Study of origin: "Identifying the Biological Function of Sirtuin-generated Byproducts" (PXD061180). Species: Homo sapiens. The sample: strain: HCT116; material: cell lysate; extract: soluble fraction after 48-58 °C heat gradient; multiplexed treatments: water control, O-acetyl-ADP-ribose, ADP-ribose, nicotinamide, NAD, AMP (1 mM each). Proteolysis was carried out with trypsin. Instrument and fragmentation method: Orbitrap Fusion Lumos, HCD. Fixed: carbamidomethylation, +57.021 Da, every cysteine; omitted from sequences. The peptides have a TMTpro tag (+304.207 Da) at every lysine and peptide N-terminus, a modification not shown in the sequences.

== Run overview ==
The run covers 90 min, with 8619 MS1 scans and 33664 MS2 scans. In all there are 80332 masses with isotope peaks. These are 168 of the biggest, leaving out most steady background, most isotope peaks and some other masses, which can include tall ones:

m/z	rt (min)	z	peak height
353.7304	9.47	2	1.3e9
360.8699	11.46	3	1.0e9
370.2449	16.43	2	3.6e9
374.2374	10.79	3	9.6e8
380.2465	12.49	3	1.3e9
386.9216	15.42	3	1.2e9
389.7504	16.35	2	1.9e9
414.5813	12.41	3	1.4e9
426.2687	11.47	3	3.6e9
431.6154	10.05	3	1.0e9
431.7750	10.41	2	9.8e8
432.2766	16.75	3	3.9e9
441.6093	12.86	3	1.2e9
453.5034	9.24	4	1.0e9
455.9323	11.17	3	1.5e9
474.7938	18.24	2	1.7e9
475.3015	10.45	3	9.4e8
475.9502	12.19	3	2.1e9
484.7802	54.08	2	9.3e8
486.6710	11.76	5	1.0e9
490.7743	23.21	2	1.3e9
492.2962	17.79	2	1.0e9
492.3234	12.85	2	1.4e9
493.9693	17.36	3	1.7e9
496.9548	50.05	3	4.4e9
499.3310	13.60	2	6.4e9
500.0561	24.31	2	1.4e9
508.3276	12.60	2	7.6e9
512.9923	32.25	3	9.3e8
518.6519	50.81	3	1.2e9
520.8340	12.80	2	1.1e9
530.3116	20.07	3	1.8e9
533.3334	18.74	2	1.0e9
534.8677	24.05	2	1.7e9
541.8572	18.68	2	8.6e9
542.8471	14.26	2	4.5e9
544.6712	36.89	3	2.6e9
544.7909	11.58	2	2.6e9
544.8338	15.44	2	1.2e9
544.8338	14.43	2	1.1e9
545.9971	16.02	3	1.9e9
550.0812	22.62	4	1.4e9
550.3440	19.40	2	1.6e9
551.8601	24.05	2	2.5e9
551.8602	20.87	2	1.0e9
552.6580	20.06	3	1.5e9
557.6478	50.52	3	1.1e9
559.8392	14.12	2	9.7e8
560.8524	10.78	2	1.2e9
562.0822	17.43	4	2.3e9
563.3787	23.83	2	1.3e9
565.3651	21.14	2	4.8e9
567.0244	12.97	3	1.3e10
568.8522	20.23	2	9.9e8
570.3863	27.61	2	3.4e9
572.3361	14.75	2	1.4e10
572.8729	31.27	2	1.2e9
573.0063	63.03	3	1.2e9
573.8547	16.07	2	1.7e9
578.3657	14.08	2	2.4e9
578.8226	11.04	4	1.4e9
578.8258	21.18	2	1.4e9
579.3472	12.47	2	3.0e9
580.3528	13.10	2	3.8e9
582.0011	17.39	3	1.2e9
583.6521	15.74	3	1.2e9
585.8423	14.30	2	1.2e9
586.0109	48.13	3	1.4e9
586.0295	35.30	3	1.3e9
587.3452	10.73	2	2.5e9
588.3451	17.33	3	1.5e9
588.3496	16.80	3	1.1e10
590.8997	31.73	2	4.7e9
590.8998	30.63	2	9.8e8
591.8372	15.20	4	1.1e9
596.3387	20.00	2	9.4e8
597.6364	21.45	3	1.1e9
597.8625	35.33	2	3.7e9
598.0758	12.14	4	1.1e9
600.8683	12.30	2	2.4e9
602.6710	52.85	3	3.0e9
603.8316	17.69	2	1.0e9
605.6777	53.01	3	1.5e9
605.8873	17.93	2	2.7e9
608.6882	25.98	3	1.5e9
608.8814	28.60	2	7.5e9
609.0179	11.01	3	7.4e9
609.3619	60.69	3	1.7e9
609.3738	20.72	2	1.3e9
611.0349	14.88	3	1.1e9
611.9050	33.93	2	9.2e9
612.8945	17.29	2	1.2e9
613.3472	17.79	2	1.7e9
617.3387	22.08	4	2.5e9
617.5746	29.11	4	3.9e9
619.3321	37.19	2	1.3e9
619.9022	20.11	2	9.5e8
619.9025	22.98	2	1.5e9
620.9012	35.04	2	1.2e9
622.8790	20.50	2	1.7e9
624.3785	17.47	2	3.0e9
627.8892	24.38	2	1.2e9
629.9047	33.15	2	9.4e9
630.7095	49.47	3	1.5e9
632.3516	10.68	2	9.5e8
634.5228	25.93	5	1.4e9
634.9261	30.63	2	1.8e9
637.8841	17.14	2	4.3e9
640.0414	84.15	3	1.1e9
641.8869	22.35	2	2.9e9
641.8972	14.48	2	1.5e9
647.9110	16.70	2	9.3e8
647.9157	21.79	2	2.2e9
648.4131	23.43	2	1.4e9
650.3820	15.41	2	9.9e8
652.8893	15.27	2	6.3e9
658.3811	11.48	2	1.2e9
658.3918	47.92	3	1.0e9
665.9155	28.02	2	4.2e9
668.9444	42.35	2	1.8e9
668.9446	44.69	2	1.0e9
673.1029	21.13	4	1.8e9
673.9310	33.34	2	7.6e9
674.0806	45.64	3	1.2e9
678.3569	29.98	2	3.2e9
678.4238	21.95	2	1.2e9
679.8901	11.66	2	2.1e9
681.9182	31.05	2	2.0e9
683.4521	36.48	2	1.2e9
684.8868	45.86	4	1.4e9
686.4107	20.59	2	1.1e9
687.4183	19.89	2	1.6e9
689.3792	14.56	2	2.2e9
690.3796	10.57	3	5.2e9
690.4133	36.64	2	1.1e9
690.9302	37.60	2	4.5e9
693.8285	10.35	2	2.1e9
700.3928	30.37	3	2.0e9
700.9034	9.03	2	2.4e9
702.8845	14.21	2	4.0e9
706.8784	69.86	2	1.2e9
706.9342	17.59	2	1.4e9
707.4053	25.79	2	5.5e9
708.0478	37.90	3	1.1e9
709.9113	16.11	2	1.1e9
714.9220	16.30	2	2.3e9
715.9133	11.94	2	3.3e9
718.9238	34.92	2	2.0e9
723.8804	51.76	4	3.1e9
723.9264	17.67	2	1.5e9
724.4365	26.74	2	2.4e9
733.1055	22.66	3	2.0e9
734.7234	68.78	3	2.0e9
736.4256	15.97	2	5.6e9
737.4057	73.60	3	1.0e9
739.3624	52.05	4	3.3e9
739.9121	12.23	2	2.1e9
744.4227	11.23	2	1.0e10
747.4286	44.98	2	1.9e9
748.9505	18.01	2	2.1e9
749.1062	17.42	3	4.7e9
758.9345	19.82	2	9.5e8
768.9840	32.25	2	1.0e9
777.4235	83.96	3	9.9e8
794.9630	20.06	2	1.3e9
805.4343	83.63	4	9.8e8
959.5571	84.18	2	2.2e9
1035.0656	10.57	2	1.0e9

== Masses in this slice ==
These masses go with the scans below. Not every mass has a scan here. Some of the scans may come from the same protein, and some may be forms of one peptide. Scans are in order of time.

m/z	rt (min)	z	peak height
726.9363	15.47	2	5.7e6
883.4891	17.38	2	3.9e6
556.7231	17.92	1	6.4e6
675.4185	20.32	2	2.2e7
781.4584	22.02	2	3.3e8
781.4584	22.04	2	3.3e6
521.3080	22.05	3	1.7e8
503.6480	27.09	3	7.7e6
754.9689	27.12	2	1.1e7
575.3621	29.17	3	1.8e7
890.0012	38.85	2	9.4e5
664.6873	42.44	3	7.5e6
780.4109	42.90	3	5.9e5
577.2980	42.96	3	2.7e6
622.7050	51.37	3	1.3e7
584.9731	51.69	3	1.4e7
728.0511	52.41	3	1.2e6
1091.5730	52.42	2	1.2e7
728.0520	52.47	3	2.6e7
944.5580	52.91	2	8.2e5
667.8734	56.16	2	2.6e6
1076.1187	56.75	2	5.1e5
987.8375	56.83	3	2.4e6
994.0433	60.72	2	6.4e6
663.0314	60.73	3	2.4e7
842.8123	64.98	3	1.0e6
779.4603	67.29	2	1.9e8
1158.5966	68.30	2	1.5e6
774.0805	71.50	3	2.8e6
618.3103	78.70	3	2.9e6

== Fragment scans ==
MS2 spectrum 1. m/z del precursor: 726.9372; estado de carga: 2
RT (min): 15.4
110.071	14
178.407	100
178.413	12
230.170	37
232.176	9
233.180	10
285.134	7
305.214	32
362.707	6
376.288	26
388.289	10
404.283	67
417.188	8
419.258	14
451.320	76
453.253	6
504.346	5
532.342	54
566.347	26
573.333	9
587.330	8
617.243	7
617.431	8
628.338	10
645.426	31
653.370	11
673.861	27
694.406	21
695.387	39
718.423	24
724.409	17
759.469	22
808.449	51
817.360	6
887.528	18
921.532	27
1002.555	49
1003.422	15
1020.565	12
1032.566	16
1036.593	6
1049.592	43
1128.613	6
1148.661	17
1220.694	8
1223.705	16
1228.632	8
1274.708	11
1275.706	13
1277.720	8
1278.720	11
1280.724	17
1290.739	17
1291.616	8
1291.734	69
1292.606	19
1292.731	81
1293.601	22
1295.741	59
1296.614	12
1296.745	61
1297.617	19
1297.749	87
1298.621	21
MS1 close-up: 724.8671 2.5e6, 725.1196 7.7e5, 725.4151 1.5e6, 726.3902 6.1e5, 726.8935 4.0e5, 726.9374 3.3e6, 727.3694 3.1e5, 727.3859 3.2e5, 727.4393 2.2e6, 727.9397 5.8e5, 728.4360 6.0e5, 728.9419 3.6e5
First choice: VQINQDK
P(correct): 0.99
Next best: none
What each peak is: 305.214 (tag ion); 376.288 (a1); 404.283 (b1); 451.320 (y1); 504.346 (a2); 532.342 (b2); 566.347 (y2); 617.431 (a3); 645.426 (b3); 694.406 (y3); 718.423 (precursor-NH3++); 759.469 (b4); 808.449 (y4); 887.528 (b5); 921.532 (y5); 1002.555 (b6); 1032.566 (y6-NH3); 1049.592 (y6)

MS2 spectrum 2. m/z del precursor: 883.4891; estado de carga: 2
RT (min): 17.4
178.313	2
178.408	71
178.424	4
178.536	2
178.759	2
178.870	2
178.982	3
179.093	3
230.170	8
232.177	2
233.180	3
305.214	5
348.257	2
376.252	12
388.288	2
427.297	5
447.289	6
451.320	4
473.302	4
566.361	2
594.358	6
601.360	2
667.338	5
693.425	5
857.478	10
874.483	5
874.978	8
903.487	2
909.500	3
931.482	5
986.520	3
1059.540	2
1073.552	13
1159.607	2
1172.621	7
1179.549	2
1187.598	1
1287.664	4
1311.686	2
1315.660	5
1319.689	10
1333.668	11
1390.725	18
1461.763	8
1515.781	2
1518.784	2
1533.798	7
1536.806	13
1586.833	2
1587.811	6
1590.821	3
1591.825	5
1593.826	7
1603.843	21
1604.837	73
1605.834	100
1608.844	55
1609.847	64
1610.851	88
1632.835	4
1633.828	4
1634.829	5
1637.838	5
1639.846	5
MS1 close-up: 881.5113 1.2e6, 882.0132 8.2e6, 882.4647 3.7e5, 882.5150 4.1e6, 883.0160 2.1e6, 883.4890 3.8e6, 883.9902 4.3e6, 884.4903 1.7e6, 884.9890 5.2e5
First choice: AAFVSEQQQK with a sodium ion in place of a proton (+21.982 Da) (unlocalised)
P(correct): 0.90
Next best: none
What each peak is: 305.214 (tag ion); 348.257 (a1); 376.252 (b1); 447.289 (b2); 451.320 (y1); 566.361 (a3); 594.358 (b3); 693.425 (b4); 874.483 (precursor-H2O++); 874.978 (precursor-NH3++); 903.487 (a6); 931.482 (b6); 986.520 (y5); 1059.540 (b7); 1073.552 (y6); 1159.607 (a8); 1172.621 (y7); 1187.598 (b8); 1287.664 (a9); 1315.660 (b9); 1319.689 (y8); 1390.725 (y9)

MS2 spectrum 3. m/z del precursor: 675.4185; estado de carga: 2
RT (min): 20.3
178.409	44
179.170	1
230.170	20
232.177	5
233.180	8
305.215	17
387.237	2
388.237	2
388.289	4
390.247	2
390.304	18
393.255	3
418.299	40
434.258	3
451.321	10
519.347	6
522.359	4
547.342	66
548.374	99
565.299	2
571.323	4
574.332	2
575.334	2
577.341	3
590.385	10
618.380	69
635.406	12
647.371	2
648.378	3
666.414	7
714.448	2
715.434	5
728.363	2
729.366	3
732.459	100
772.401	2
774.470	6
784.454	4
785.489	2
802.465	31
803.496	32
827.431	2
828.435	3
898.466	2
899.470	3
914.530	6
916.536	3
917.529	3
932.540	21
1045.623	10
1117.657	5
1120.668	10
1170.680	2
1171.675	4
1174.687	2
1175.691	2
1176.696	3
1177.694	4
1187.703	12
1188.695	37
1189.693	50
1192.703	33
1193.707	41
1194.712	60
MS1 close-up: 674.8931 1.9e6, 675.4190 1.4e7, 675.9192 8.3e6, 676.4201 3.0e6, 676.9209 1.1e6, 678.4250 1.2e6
First choice: LEAPSPK
P(correct): 0.99
Next best: none
What each peak is: 305.215 (tag ion); 390.304 (a1); 418.299 (b1); 451.321 (y1); 519.347 (a2); 547.342 (b2); 548.374 (y2); 590.385 (a3); 618.380 (b3); 635.406 (y3); 666.414 (precursor-H2O++); 714.448 (y4-H2O); 715.434 (b4); 732.459 (y4); 774.470 (a5); 784.454 (b5-H2O); 785.489 (y5-H2O); 802.465 (b5); 803.496 (y5); 914.530 (y6-H2O); 932.540 (y6)

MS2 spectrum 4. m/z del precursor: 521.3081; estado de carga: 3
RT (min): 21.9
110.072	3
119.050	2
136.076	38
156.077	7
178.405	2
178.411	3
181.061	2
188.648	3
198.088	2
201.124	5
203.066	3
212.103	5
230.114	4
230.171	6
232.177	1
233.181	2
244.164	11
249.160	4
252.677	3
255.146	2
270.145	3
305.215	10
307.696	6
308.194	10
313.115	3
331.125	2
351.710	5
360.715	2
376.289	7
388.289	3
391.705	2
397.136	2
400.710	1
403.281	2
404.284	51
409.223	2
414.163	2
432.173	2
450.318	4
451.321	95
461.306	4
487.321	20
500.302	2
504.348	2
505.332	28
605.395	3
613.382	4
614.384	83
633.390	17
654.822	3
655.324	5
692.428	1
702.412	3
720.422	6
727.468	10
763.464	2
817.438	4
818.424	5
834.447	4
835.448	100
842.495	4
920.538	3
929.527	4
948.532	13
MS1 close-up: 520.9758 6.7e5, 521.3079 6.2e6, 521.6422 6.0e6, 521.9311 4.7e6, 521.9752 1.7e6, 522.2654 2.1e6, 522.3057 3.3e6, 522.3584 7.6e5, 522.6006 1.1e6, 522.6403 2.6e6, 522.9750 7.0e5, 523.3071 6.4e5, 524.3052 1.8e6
First choice: VTQSDLYK
P(correct): 0.99
Next best: none
What each peak is: 136.076 (imm Y); 203.066 (internal SD); 212.103 (internal TQ-H2O); 230.114 (internal TQ); 305.215 (tag ion); 307.696 (y2++); 313.115 (internal QSD-H2O); 331.125 (internal QSD); 376.289 (a1); 404.284 (b1); 432.173 (internal TQSD); 451.321 (y1); 487.321 (b2-H2O); 505.332 (b2); 605.395 (a3); 614.384 (y2); 633.390 (b3); 692.428 (a4); 702.412 (b4-H2O); 720.422 (b4); 727.468 (y3); 817.438 (b5-H2O); 818.424 (b5-NH3); 835.448 (b5); 842.495 (y4); 920.538 (a6); 929.527 (y5); 948.532 (b6)

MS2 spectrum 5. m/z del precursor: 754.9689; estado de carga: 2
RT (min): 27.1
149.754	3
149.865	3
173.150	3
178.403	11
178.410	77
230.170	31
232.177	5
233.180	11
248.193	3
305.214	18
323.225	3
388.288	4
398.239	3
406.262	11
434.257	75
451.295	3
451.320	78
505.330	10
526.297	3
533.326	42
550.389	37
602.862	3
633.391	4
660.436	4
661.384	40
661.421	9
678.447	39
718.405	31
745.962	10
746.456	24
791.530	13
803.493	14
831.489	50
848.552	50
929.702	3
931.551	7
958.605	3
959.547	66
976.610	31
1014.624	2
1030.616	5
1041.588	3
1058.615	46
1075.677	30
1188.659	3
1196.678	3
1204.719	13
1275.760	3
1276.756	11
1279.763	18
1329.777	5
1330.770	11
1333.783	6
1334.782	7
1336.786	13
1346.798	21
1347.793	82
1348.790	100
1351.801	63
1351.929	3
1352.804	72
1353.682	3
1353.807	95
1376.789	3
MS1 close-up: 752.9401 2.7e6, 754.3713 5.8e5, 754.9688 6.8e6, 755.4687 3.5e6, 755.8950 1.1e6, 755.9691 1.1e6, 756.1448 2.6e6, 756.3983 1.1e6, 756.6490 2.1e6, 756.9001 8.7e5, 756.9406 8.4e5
First choice: EVQGLQVK
P(correct): 0.99
Next best: none
What each peak is: 305.214 (tag ion); 398.239 (internal VQGL); 406.262 (a1); 434.257 (b1); 451.320 (y1); 505.330 (a2); 533.326 (b2); 550.389 (y2); 633.391 (a3); 660.436 (y3-H2O); 661.384 (b3); 661.421 (y3-NH3); 678.447 (y3); 718.405 (b4); 745.962 (precursor-H2O++); 746.456 (precursor-NH3++); 791.530 (y4); 803.493 (a5); 831.489 (b5); 848.552 (y5); 931.551 (a6); 959.547 (b6); 976.610 (y6); 1030.616 (a7); 1041.588 (b7-NH3); 1058.615 (b7); 1075.677 (y7)

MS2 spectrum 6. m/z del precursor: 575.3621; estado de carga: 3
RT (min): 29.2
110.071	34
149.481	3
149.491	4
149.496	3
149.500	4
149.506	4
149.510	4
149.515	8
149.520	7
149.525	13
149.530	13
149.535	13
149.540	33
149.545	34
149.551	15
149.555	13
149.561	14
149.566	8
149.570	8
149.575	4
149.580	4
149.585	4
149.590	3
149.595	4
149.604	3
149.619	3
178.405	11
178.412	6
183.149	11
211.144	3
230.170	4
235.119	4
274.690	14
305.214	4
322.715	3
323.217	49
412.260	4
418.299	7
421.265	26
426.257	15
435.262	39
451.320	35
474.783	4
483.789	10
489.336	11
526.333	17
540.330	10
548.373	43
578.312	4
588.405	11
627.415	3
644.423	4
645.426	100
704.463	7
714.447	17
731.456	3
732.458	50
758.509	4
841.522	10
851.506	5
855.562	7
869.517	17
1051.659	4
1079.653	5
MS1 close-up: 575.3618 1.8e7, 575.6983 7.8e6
First choice: LAVGSHPLPPK
P(correct): 0.99
Next best: none
What each peak is: 110.071 (imm H); 183.149 (internal PL-CO); 211.144 (internal PL); 235.119 (internal HP); 274.690 (y2++); 305.214 (tag ion); 323.217 (y3++); 418.299 (b1); 426.257 (b6-H2O++); 435.262 (b6++); 451.320 (y1); 474.783 (b7-H2O++); 483.789 (b7++); 489.336 (b2); 540.330 (b8++); 548.373 (y2); 588.405 (b3); 627.415 (b4-H2O); 645.426 (b4); 704.463 (a5); 714.447 (b5-H2O); 732.458 (b5); 758.509 (y4); 841.522 (a6); 851.506 (b6-H2O); 855.562 (y5); 869.517 (b6); 1051.659 (a8); 1079.653 (b8)

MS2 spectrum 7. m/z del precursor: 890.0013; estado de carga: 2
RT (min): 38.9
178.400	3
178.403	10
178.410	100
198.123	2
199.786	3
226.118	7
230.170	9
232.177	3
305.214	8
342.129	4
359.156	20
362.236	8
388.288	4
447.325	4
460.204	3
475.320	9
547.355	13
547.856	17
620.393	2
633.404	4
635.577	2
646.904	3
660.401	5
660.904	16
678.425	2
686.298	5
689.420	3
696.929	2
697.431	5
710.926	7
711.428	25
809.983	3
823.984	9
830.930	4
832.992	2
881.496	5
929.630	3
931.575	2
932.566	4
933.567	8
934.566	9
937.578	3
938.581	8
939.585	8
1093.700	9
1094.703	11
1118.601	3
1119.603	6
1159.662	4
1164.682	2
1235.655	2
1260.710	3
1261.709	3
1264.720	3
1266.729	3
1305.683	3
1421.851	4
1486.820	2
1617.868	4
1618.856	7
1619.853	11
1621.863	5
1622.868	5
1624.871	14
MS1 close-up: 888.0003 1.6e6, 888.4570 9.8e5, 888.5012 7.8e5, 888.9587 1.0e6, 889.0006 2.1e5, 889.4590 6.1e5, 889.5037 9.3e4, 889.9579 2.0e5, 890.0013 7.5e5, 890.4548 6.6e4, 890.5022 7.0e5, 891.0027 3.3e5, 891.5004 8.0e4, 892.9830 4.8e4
First choice: GIWKPETPQD
P(correct): 0.99
Next best: none
What each peak is: 305.214 (tag ion); 342.129 (y3-NH3); 359.156 (y3); 362.236 (b1); 447.325 (a2); 460.204 (y4); 475.320 (b2); 633.404 (a3); 660.401 (b6++); 686.298 (y6); 710.926 (b7++); 1093.700 (b4); 1094.703 (b4 isotope); 1118.601 (y7)

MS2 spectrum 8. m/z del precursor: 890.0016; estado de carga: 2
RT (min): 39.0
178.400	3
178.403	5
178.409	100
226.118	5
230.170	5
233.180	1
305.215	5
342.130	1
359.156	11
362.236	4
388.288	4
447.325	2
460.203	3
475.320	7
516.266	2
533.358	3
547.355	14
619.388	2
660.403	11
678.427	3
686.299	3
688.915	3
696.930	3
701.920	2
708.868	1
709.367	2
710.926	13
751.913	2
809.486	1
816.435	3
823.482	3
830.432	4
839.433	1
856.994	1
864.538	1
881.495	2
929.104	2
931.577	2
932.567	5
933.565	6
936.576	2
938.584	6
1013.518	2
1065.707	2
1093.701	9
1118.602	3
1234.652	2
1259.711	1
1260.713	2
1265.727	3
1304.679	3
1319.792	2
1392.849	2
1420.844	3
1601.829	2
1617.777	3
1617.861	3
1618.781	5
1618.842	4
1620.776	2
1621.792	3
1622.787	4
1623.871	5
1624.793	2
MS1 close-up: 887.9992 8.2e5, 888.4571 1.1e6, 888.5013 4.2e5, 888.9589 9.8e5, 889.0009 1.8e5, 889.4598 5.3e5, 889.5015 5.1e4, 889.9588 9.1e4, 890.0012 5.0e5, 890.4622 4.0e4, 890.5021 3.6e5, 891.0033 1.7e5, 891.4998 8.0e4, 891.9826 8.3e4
The same precursor as scan 7 and at about the same time. The peaks in common include that scan's b2, b4, b6++, b7++, y3, y4, y6 and y7.
First choice: GIWKPETPQD
P(correct): 0.99
Next best: none
What each peak is: 305.215 (tag ion); 342.130 (y3-NH3); 359.156 (y3); 362.236 (b1); 447.325 (a2); 460.203 (y4); 475.320 (b2); 660.403 (b6++); 686.299 (y6); 701.920 (b7-H2O++); 710.926 (b7++); 823.482 (b9++); 881.495 (precursor-NH3++); 1065.707 (a4); 1093.701 (b4); 1118.602 (y7); 1304.679 (y8); 1319.792 (b6); 1392.849 (a7); 1420.844 (b7)

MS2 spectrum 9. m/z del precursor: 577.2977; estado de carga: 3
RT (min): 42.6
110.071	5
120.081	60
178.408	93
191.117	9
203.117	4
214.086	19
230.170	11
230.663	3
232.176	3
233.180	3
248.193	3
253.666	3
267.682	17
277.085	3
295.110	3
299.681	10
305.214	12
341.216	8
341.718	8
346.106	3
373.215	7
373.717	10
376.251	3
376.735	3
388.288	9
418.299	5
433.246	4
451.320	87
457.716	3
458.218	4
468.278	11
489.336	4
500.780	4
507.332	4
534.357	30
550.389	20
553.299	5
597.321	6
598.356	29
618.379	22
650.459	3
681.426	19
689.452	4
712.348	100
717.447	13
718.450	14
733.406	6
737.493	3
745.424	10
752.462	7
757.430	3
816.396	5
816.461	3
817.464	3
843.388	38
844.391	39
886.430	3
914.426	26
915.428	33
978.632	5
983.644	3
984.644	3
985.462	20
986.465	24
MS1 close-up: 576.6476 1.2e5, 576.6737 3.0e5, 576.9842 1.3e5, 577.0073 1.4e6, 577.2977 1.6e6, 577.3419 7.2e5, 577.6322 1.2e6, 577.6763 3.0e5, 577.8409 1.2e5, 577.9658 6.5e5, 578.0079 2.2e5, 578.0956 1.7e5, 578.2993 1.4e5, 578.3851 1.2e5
First choice: YEDMAAFM[+15.9949]K
P(correct): 0.99
Next best: none
What each peak is: 120.081 (imm F); 267.682 (y2-CH4SO++); 295.110 (internal FM[+15.9949]); 299.681 (y2++); 305.214 (tag ion); 341.216 (y3-CH4SO++); 373.215 (y3++); 451.320 (y1); 468.278 (b1); 534.357 (y2-CH4SO); 597.321 (b2); 598.356 (y2); 681.426 (y3-CH4SO); 712.348 (b3); 745.424 (y3); 752.462 (y4-CH4SO); 816.461 (y4); 843.388 (b4); 844.391 (b4 isotope); 886.430 (a5); 914.426 (b5); 985.462 (b6); 986.465 (b6 isotope)

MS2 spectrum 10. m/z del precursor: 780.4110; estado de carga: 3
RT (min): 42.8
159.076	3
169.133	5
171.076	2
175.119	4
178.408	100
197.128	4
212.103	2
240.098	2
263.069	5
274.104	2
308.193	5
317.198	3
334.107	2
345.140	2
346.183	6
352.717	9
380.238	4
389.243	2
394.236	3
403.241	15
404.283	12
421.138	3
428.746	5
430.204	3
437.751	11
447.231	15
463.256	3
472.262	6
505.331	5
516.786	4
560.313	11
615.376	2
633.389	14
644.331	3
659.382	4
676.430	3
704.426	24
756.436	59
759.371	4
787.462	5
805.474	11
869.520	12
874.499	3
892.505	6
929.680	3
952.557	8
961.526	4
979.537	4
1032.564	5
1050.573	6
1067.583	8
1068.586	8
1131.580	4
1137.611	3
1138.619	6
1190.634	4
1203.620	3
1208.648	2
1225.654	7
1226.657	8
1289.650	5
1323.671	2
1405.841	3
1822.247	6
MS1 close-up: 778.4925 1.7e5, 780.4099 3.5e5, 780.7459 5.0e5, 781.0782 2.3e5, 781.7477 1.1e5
First choice: VTQATSSASADM[+15.9949]LPVITGNR
P(correct): 0.99
Next best: none
What each peak is: 159.076 (internal SA); 169.133 (internal PV-CO); 175.119 (y1); 197.128 (internal PV); 263.069 (internal DM[+15.9949]); 274.104 (internal SAD); 334.107 (internal ADM[+15.9949]); 345.140 (internal ASAD); 346.183 (y3); 404.283 (b1); 421.138 (internal SADM[+15.9949]); 430.204 (y4-NH3); 447.231 (y4); 505.331 (b2); 560.313 (y5); 615.376 (b3-H2O); 633.389 (b3); 659.382 (y6); 676.430 (a4); 704.426 (b4); 756.436 (y7); 759.371 (y15-NH3++); 787.462 (b5-H2O); 805.474 (b5); 869.520 (y8); 874.499 (b6-H2O); 892.505 (b6); 952.557 (y9-CH4SO); 961.526 (b7-H2O); 979.537 (b7); 1032.564 (b8-H2O); 1050.573 (b8); 1067.583 (y10-CH4SO); 1068.586 (y10-CH4SO isotope); 1131.580 (y10); 1137.611 (b9); 1138.619 (y11-CH4SO); 1190.634 (b10-H2O); 1208.648 (b10); 1225.654 (y12-CH4SO); 1226.657 (y12-CH4SO isotope); 1289.650 (y12); 1323.671 (b11)

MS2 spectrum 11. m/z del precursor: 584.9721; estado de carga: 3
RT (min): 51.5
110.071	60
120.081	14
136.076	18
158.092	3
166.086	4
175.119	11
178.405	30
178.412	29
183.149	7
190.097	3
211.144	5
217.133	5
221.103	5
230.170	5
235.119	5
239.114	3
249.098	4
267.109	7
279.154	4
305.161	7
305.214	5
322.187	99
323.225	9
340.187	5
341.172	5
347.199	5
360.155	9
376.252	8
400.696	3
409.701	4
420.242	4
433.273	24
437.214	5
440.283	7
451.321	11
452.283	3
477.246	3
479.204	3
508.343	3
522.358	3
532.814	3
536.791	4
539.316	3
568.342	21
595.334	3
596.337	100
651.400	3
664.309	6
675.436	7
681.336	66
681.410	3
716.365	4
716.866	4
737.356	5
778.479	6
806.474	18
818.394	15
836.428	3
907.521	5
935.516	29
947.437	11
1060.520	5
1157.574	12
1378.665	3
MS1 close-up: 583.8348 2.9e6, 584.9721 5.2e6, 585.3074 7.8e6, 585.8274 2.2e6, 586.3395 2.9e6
First choice: AGYPLEHPFDFR
P(correct): 0.99
Next best: none
What each peak is: 110.071 (imm H); 120.081 (imm F); 136.076 (imm Y); 158.092 (y1-NH3); 175.119 (y1); 183.149 (internal PL-CO); 211.144 (internal PL); 235.119 (internal HP); 239.114 (internal EH-CO); 249.098 (internal EH-H2O); 267.109 (internal EH); 305.161 (y2-NH3); 305.214 (tag ion); 322.187 (y2); 340.187 (internal PLE); 341.172 (y5++); 360.155 (internal PFD); 376.252 (b1); 400.696 (y6-H2O++); 409.701 (y6++); 433.273 (b2); 437.214 (y3); 477.246 (internal PLEH); 536.791 (b7++); 568.342 (a3); 596.337 (b3); 664.309 (y5-NH3); 681.336 (y5); 716.365 (b10++); 716.866 (b10++ isotope); 778.479 (a5); 806.474 (b5); 818.394 (y6); 907.521 (a6); 935.516 (b6); 947.437 (y7); 1060.520 (y8); 1157.574 (y9)

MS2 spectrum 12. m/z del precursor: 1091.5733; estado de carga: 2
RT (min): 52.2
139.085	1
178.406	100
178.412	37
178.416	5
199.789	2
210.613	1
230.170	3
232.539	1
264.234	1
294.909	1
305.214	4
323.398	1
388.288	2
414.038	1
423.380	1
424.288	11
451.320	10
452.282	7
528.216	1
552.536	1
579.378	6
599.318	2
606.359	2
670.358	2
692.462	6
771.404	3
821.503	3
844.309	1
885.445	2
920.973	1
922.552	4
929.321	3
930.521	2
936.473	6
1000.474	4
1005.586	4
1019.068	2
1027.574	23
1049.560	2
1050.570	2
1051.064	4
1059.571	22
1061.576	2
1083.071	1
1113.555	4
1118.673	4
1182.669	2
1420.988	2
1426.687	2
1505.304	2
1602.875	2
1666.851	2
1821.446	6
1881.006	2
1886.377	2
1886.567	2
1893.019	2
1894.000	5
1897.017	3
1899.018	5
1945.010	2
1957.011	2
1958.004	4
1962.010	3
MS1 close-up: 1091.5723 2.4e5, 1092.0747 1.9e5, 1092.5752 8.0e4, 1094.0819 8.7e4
First choice: FM[+15.9949]ATNDLM[+15.9949]TELQK
P(correct): 0.99
Next best: none
What each peak is: 305.214 (tag ion); 424.288 (a1); 451.320 (y1); 452.282 (b1); 579.378 (y2); 599.318 (b2); 606.359 (b3-CH4SO); 670.358 (b3); 692.462 (y3); 771.404 (b4); 821.503 (y4); 885.445 (b5); 922.552 (y5); 936.473 (b6-CH4SO); 1000.474 (b6); 1005.586 (y6-CH4SO); 1049.560 (b7-CH4SO); 1050.570 (b7-CH4SO isotope); 1059.571 (precursor-CH4SO++); 1113.555 (b7); 1118.673 (y7-CH4SO); 1182.669 (y7); 1426.687 (b10-CH4SO)

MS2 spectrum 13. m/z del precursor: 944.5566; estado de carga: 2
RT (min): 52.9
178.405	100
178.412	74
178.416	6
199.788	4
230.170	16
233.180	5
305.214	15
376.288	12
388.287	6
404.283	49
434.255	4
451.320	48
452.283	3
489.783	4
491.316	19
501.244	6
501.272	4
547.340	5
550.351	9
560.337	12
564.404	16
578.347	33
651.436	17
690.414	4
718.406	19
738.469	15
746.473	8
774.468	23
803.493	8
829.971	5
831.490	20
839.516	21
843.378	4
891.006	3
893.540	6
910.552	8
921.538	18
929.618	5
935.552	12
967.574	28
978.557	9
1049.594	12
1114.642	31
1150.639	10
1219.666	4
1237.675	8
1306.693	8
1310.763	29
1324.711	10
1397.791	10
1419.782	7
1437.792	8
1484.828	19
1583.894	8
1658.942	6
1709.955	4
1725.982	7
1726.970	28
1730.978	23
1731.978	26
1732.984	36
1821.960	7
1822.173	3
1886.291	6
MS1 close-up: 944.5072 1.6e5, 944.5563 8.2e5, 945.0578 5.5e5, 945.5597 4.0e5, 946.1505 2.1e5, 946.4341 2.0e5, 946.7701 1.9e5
First choice: VSSPVFGATSSIK
P(correct): 0.99
Next best: none
What each peak is: 305.214 (tag ion); 376.288 (a1); 404.283 (b1); 451.320 (y1); 491.316 (b2); 550.351 (a3); 560.337 (b3-H2O); 564.404 (y2); 578.347 (b3); 651.436 (y3); 738.469 (y4); 746.473 (a5); 774.468 (b5); 839.516 (y5); 893.540 (a6); 910.552 (y6); 921.538 (b6); 935.552 (precursor-H2O++); 967.574 (y7); 978.557 (b7); 1049.594 (b8); 1114.642 (y8); 1150.639 (b9); 1219.666 (b10-H2O); 1237.675 (b10); 1306.693 (b11-H2O); 1310.763 (y10); 1324.711 (b11); 1397.791 (y11); 1419.782 (b12-H2O); 1437.792 (b12); 1484.828 (y12)

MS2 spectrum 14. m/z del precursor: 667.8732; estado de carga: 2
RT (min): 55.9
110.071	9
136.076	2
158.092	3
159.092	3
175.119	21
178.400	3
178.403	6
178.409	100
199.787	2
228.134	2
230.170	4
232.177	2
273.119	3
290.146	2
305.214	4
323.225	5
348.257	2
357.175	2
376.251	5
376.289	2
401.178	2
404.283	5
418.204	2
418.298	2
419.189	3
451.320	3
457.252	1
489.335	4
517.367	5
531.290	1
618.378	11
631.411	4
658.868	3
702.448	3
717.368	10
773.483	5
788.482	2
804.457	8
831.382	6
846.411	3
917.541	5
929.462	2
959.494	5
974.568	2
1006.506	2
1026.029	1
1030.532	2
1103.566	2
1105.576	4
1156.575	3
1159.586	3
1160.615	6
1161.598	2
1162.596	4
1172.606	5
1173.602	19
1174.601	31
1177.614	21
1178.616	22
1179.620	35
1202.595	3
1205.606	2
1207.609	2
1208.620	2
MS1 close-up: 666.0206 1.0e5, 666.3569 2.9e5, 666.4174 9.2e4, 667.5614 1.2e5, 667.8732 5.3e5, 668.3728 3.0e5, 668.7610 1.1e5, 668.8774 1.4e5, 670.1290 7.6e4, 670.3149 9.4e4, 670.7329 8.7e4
First choice: ALEWLGADR
P(correct): 0.99
Next best: none
What each peak is: 158.092 (y1-NH3); 159.092 (imm W); 175.119 (y1); 273.119 (y2-NH3); 290.146 (y2); 305.214 (tag ion); 348.257 (a1); 357.175 (internal LGAD); 376.251 (b1); 401.178 (y4-NH3); 418.204 (y4); 489.335 (b2); 531.290 (y5); 618.378 (b3); 658.868 (precursor-H2O++); 717.368 (y6); 804.457 (b4); 846.411 (y7); 917.541 (b5); 959.494 (y8); 974.568 (b6)

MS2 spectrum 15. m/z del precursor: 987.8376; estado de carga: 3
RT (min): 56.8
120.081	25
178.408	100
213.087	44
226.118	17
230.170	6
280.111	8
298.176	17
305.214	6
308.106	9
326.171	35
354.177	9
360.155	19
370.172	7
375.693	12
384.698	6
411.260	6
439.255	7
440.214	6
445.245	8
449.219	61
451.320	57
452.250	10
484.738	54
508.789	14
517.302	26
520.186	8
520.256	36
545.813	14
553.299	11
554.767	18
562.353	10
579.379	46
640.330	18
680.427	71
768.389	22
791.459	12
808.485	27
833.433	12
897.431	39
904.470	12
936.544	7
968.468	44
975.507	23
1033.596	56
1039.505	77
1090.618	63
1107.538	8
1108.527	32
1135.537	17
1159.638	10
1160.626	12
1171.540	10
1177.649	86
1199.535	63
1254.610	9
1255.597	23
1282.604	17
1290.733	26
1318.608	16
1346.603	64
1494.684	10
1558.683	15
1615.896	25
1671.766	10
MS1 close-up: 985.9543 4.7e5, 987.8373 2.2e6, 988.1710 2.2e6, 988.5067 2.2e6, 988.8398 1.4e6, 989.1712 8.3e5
First choice: M[+15.9949]TSQEAACFPDIISGPQQTQK
P(correct): 0.99
Next best: none
What each peak is: 120.081 (imm F); 213.087 (internal PD); 226.118 (internal PQ); 280.111 (internal CF-CO); 305.214 (tag ion); 308.106 (internal CF); 326.171 (internal PDI); 354.177 (internal PQQ); 360.155 (internal FPD); 370.172 (internal SGPQ); 439.255 (internal PDII); 451.320 (y1); 452.250 (b1); 508.789 (y6-NH3++); 517.302 (y6++); 520.186 (internal CFPD); 545.813 (y7++); 553.299 (b2); 562.353 (y2-NH3); 579.379 (y2); 640.330 (b3); 680.427 (y3); 768.389 (b4); 791.459 (y4-NH3); 808.485 (y4); 833.433 (b5-CH4SO); 897.431 (b5); 904.470 (b6-CH4SO); 936.544 (y5); 968.468 (b6); 975.507 (b7-CH4SO); 1033.596 (y6); 1039.505 (b7); 1090.618 (y7); 1135.537 (b8-CH4SO); 1159.638 (y8-H2O); 1160.626 (y8-NH3); 1171.540 (a8); 1177.649 (y8); 1199.535 (b8); 1282.604 (b9-CH4SO); 1290.733 (y9); 1318.608 (a9); 1346.603 (b9); 1494.684 (b11-CH4SO); 1558.683 (b11); 1615.896 (y12); 1671.766 (b12)

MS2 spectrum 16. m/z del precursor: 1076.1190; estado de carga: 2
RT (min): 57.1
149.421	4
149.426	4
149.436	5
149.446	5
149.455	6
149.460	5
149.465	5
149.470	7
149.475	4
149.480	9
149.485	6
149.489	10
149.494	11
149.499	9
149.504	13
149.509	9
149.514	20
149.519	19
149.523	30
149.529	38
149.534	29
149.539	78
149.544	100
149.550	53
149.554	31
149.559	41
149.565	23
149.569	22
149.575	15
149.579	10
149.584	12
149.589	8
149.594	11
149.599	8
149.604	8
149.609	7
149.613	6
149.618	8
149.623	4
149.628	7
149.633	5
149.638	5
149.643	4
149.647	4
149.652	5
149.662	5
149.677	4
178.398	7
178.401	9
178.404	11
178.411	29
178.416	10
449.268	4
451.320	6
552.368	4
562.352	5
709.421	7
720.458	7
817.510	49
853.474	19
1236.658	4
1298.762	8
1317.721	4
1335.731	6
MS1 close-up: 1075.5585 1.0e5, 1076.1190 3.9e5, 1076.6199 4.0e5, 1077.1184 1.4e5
First choice: GSLFGSPPTSVPPATK
P(correct): 0.90
Next best: none
What each peak is: 449.268 (b2); 451.320 (y1); 552.368 (y2); 562.352 (b3); 709.421 (b4); 720.458 (y4); 817.510 (y5); 853.474 (b6); 1298.762 (y10)

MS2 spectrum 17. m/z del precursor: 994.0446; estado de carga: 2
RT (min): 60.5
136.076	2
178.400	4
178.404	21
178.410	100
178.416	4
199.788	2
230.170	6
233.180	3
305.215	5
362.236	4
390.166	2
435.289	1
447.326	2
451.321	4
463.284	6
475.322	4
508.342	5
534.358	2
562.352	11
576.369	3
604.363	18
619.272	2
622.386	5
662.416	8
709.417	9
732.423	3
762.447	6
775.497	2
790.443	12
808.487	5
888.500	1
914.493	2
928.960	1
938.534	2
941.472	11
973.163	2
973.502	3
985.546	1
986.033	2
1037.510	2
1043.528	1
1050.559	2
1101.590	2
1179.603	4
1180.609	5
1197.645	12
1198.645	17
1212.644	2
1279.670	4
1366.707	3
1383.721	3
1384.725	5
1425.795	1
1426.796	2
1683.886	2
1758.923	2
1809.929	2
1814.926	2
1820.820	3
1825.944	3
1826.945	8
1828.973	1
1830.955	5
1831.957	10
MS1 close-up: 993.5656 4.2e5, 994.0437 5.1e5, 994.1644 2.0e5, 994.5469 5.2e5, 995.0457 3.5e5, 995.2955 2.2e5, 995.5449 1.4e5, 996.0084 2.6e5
First choice: GLEWPYEVSNGK
P(correct): 0.99
Next best: none
What each peak is: 136.076 (imm Y); 305.215 (tag ion); 362.236 (b1); 390.166 (internal PYE); 447.326 (a2); 451.321 (y1); 475.322 (b2); 508.342 (y2); 576.369 (a3); 604.363 (b3); 622.386 (y3); 709.417 (y4); 762.447 (a4); 790.443 (b4); 808.487 (y5); 1050.559 (b6); 1179.603 (b7); 1180.609 (y8-NH3); 1197.645 (y8); 1198.645 (y8 isotope); 1366.707 (y9-NH3); 1383.721 (y9)

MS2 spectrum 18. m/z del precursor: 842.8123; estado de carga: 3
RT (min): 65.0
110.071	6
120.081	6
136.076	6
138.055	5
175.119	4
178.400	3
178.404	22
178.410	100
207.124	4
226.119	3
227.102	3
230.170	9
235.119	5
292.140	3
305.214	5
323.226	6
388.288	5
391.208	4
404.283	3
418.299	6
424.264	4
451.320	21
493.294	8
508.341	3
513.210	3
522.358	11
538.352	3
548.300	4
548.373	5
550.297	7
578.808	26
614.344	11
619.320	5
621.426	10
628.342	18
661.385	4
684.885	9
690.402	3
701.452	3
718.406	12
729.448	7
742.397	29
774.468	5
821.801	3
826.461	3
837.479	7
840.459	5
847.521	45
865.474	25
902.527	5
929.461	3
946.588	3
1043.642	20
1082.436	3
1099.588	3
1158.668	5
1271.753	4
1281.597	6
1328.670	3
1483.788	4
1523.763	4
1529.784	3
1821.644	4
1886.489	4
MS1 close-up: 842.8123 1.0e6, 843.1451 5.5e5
First choice: STPQFPHGVIDPVPEVAK
P(correct): 0.99
Next best: none
What each peak is: 110.071 (imm H); 120.081 (imm F); 207.124 (internal PH-CO); 226.119 (internal PQ); 227.102 (internal PE); 235.119 (internal PH); 292.140 (internal PHG); 305.214 (tag ion); 391.208 (internal PHGV); 424.264 (y5++); 451.320 (y1); 493.294 (b2); 522.358 (y2); 550.297 (b7++); 578.808 (b8++); 619.320 (internal PHGVID); 621.426 (y3); 628.342 (b9++); 684.885 (b10++); 718.406 (b4); 742.397 (b11++); 837.479 (a5); 840.459 (b13++); 847.521 (y5); 865.474 (b5); 946.588 (y6); 1043.642 (y7); 1099.588 (b7); 1158.668 (y8); 1271.753 (y9); 1483.788 (b11)

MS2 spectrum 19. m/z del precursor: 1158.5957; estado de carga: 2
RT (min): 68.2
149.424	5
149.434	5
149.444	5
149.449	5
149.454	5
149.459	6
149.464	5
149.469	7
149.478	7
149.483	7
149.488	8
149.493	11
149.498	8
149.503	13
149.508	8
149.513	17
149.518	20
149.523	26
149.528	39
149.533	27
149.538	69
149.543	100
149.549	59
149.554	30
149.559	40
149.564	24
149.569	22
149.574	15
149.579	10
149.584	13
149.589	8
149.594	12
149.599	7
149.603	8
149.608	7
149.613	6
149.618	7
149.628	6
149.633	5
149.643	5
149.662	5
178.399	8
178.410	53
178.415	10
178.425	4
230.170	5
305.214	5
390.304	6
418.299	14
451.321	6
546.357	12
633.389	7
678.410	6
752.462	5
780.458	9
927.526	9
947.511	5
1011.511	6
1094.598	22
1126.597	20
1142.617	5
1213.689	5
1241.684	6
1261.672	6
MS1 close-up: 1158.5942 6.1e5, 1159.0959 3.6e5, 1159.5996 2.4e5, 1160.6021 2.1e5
First choice: LQSFFGGTVM[+15.9949]GESGM[+15.9949]K
P(correct): 0.90
Next best: none
What each peak is: 305.214 (tag ion); 390.304 (a1); 418.299 (b1); 451.321 (y1); 546.357 (b2); 633.389 (b3); 678.410 (y4-CH4SO); 752.462 (a4); 780.458 (b4); 927.526 (b5); 1011.511 (y7-CH4SO); 1126.597 (precursor-CH4SO++); 1142.617 (b8); 1213.689 (a9); 1241.684 (b9)

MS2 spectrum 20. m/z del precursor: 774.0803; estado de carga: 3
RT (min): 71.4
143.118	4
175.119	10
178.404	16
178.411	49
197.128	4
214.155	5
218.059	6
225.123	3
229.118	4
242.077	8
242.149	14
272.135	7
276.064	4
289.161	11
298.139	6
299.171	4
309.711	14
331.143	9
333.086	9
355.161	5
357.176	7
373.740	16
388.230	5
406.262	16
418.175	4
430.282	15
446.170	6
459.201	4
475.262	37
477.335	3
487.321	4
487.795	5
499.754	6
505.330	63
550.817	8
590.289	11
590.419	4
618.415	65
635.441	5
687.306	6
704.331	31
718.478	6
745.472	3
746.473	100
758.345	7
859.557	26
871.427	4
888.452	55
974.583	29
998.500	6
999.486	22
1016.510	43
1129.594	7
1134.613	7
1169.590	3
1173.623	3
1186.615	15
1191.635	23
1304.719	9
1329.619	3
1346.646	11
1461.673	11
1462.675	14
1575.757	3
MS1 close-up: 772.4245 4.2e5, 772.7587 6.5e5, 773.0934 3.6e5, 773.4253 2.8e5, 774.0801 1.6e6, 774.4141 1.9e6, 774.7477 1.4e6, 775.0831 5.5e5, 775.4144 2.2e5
First choice: TVLQIDCGLQLANDSVNR
P(correct): 0.99
Next best: none
What each peak is: 175.119 (y1); 214.155 (internal LQ-CO); 218.059 (internal CG); 229.118 (internal ID); 242.149 (internal LQ); 272.135 (y2-NH3); 276.064 (internal DC); 289.161 (y2); 299.171 (internal GLQ); 331.143 (internal CGL); 333.086 (internal DCG); 357.176 (internal QID); 388.230 (y3); 406.262 (b1); 446.170 (internal IDCG); 459.201 (internal CGLQ); 475.262 (y4); 477.335 (a2); 487.321 (b2-H2O); 499.754 (y9-H2O++); 505.330 (b2); 590.289 (y5); 590.419 (a3); 618.415 (b3); 687.306 (y6-NH3); 704.331 (y6); 718.478 (a4); 746.473 (b4); 758.345 (y7-NH3); 859.557 (b5); 871.427 (y8-NH3); 888.452 (y8); 974.583 (b6); 998.500 (y9-H2O); 999.486 (y9-NH3); 1016.510 (y9); 1129.594 (y10); 1134.613 (b7); 1169.590 (y11-NH3); 1173.623 (b8-H2O); 1186.615 (y11); 1191.635 (b8); 1304.719 (b9); 1329.619 (y12-NH3); 1346.646 (y12); 1461.673 (y13); 1462.675 (y13 isotope)

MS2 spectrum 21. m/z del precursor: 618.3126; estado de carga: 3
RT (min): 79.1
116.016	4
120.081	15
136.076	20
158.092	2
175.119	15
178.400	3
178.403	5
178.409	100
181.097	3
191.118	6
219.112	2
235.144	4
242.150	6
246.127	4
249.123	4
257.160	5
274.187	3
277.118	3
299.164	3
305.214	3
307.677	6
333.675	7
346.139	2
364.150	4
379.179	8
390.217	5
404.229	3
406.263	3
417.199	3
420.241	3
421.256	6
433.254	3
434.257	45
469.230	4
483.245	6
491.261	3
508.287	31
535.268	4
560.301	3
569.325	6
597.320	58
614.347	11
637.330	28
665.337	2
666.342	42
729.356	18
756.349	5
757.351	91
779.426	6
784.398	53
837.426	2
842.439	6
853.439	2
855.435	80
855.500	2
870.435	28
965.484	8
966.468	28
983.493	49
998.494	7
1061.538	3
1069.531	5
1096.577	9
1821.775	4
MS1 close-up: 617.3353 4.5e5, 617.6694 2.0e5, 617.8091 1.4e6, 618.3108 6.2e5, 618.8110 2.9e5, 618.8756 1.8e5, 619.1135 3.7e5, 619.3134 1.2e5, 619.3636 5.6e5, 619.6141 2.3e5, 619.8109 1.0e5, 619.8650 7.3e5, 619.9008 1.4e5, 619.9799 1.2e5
First choice: EYCIQAFESFVR
P(correct): 0.99
Next best: none
What each peak is: 120.081 (imm F); 136.076 (imm Y); 158.092 (y1-NH3); 175.119 (y1); 191.118 (internal AF-CO); 219.112 (internal AF); 242.150 (internal IQ); 249.123 (internal FE-CO); 257.160 (y2-NH3); 274.187 (y2); 277.118 (internal FE); 305.214 (tag ion); 346.139 (internal FES-H2O); 364.150 (internal FES); 404.229 (y3-NH3); 406.263 (a1); 421.256 (y3); 434.257 (b1); 483.245 (y8-H2O++); 491.261 (y4-NH3); 508.287 (y4); 569.325 (a2); 597.320 (b2); 637.330 (y5); 729.356 (a3); 757.351 (b3); 784.398 (y6); 837.426 (y7-H2O); 842.439 (a4); 855.435 (y7); 870.435 (b4); 965.484 (y8-H2O); 966.468 (y8-NH3); 983.493 (y8); 998.494 (b5); 1069.531 (b6); 1096.577 (y9)

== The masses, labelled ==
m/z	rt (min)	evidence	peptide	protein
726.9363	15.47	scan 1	VQINQDK	U2AF2
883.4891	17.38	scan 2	AAFVSEQQQK with a sodium ion in place of a proton (+21.982 Da); the site is not settled	ITGA3
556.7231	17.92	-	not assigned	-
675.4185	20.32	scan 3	LEAPSPK	PDZD8
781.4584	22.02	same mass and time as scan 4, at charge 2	VTQSDLYK	TPD52L2
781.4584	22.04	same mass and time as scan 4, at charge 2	VTQSDLYK	TPD52L2
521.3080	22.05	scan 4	VTQSDLYK	TPD52L2
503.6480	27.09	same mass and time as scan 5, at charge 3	EVQGLQVK	RBBP8
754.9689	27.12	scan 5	EVQGLQVK	RBBP8
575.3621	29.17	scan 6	LAVGSHPLPPK	PDZD8
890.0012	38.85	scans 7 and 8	GIWKPETPQD	WASHC2C (or a close relative)
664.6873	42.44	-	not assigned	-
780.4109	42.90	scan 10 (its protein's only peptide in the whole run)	VTQATSSASADM[+15.9949]LPVITGNR	INPP4A (rests on one peptide)
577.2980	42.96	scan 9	YEDMAAFM[+15.9949]K	SFN
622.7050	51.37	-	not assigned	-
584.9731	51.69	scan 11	AGYPLEHPFDFR	SGPL1
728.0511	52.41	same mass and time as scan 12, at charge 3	FM[+15.9949]ATNDLM[+15.9949]TELQK	CAND1
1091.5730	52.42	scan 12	FM[+15.9949]ATNDLM[+15.9949]TELQK	CAND1
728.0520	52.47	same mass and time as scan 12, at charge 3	FM[+15.9949]ATNDLM[+15.9949]TELQK	CAND1
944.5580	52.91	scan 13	VSSPVFGATSSIK	RBBP8
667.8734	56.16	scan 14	ALEWLGADR	MTOR
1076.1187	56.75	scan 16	GSLFGSPPTSVPPATK	WASHC2C (or a close relative)
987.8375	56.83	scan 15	M[+15.9949]TSQEAACFPDIISGPQQTQK	KDM1A
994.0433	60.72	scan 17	GLEWPYEVSNGK	ITGA3
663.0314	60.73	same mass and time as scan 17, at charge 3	GLEWPYEVSNGK	ITGA3
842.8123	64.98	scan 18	STPQFPHGVIDPVPEVAK	SGPL1
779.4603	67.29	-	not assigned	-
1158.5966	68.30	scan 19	LQSFFGGTVM[+15.9949]GESGM[+15.9949]K	ITGA3
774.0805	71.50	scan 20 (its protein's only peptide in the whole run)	TVLQIDCGLQLANDSVNR	SPAG1 (rests on one peptide)
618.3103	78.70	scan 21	EYCIQAFESFVR	CAND1

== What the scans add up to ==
- Scans 2, 17 and 19: 3 peptides of Integrin alpha-3 (ITGA3, P26006). These scans cover residues 629-638, 771-786 and 817-828 of its 1051 residues.
- Scans 3 and 6: 2 peptides of PDZ domain-containing protein 8 (PDZD8, Q8NEN9). These scans cover residues 545-555 and 757-763 of its 1154 residues.
- Scans 5 and 13: 2 peptides of DNA endonuclease RBBP8 (RBBP8, Q99708). These scans cover residues 34-41 and 325-337 of its 897 residues.
- Scans 7, 8 and 16: 2 peptides of WASH complex subunit 2C (WASHC2C, Q9Y4E1). These scans cover residues 699-714 and 929-938 of its 1341 residues. Each could also come from a close relative.
- Scans 11 and 18: 2 peptides of Sphingosine-1-phosphate lyase 1 (SGPL1, O95470). These scans cover residues 286-303 and 329-340 of its 568 residues.
- Scans 12 and 21: 2 peptides of Cullin-associated NEDD8-dissociated protein 1 (CAND1, Q86VP6). These scans cover residues 24-36 and 273-284 of its 1230 residues.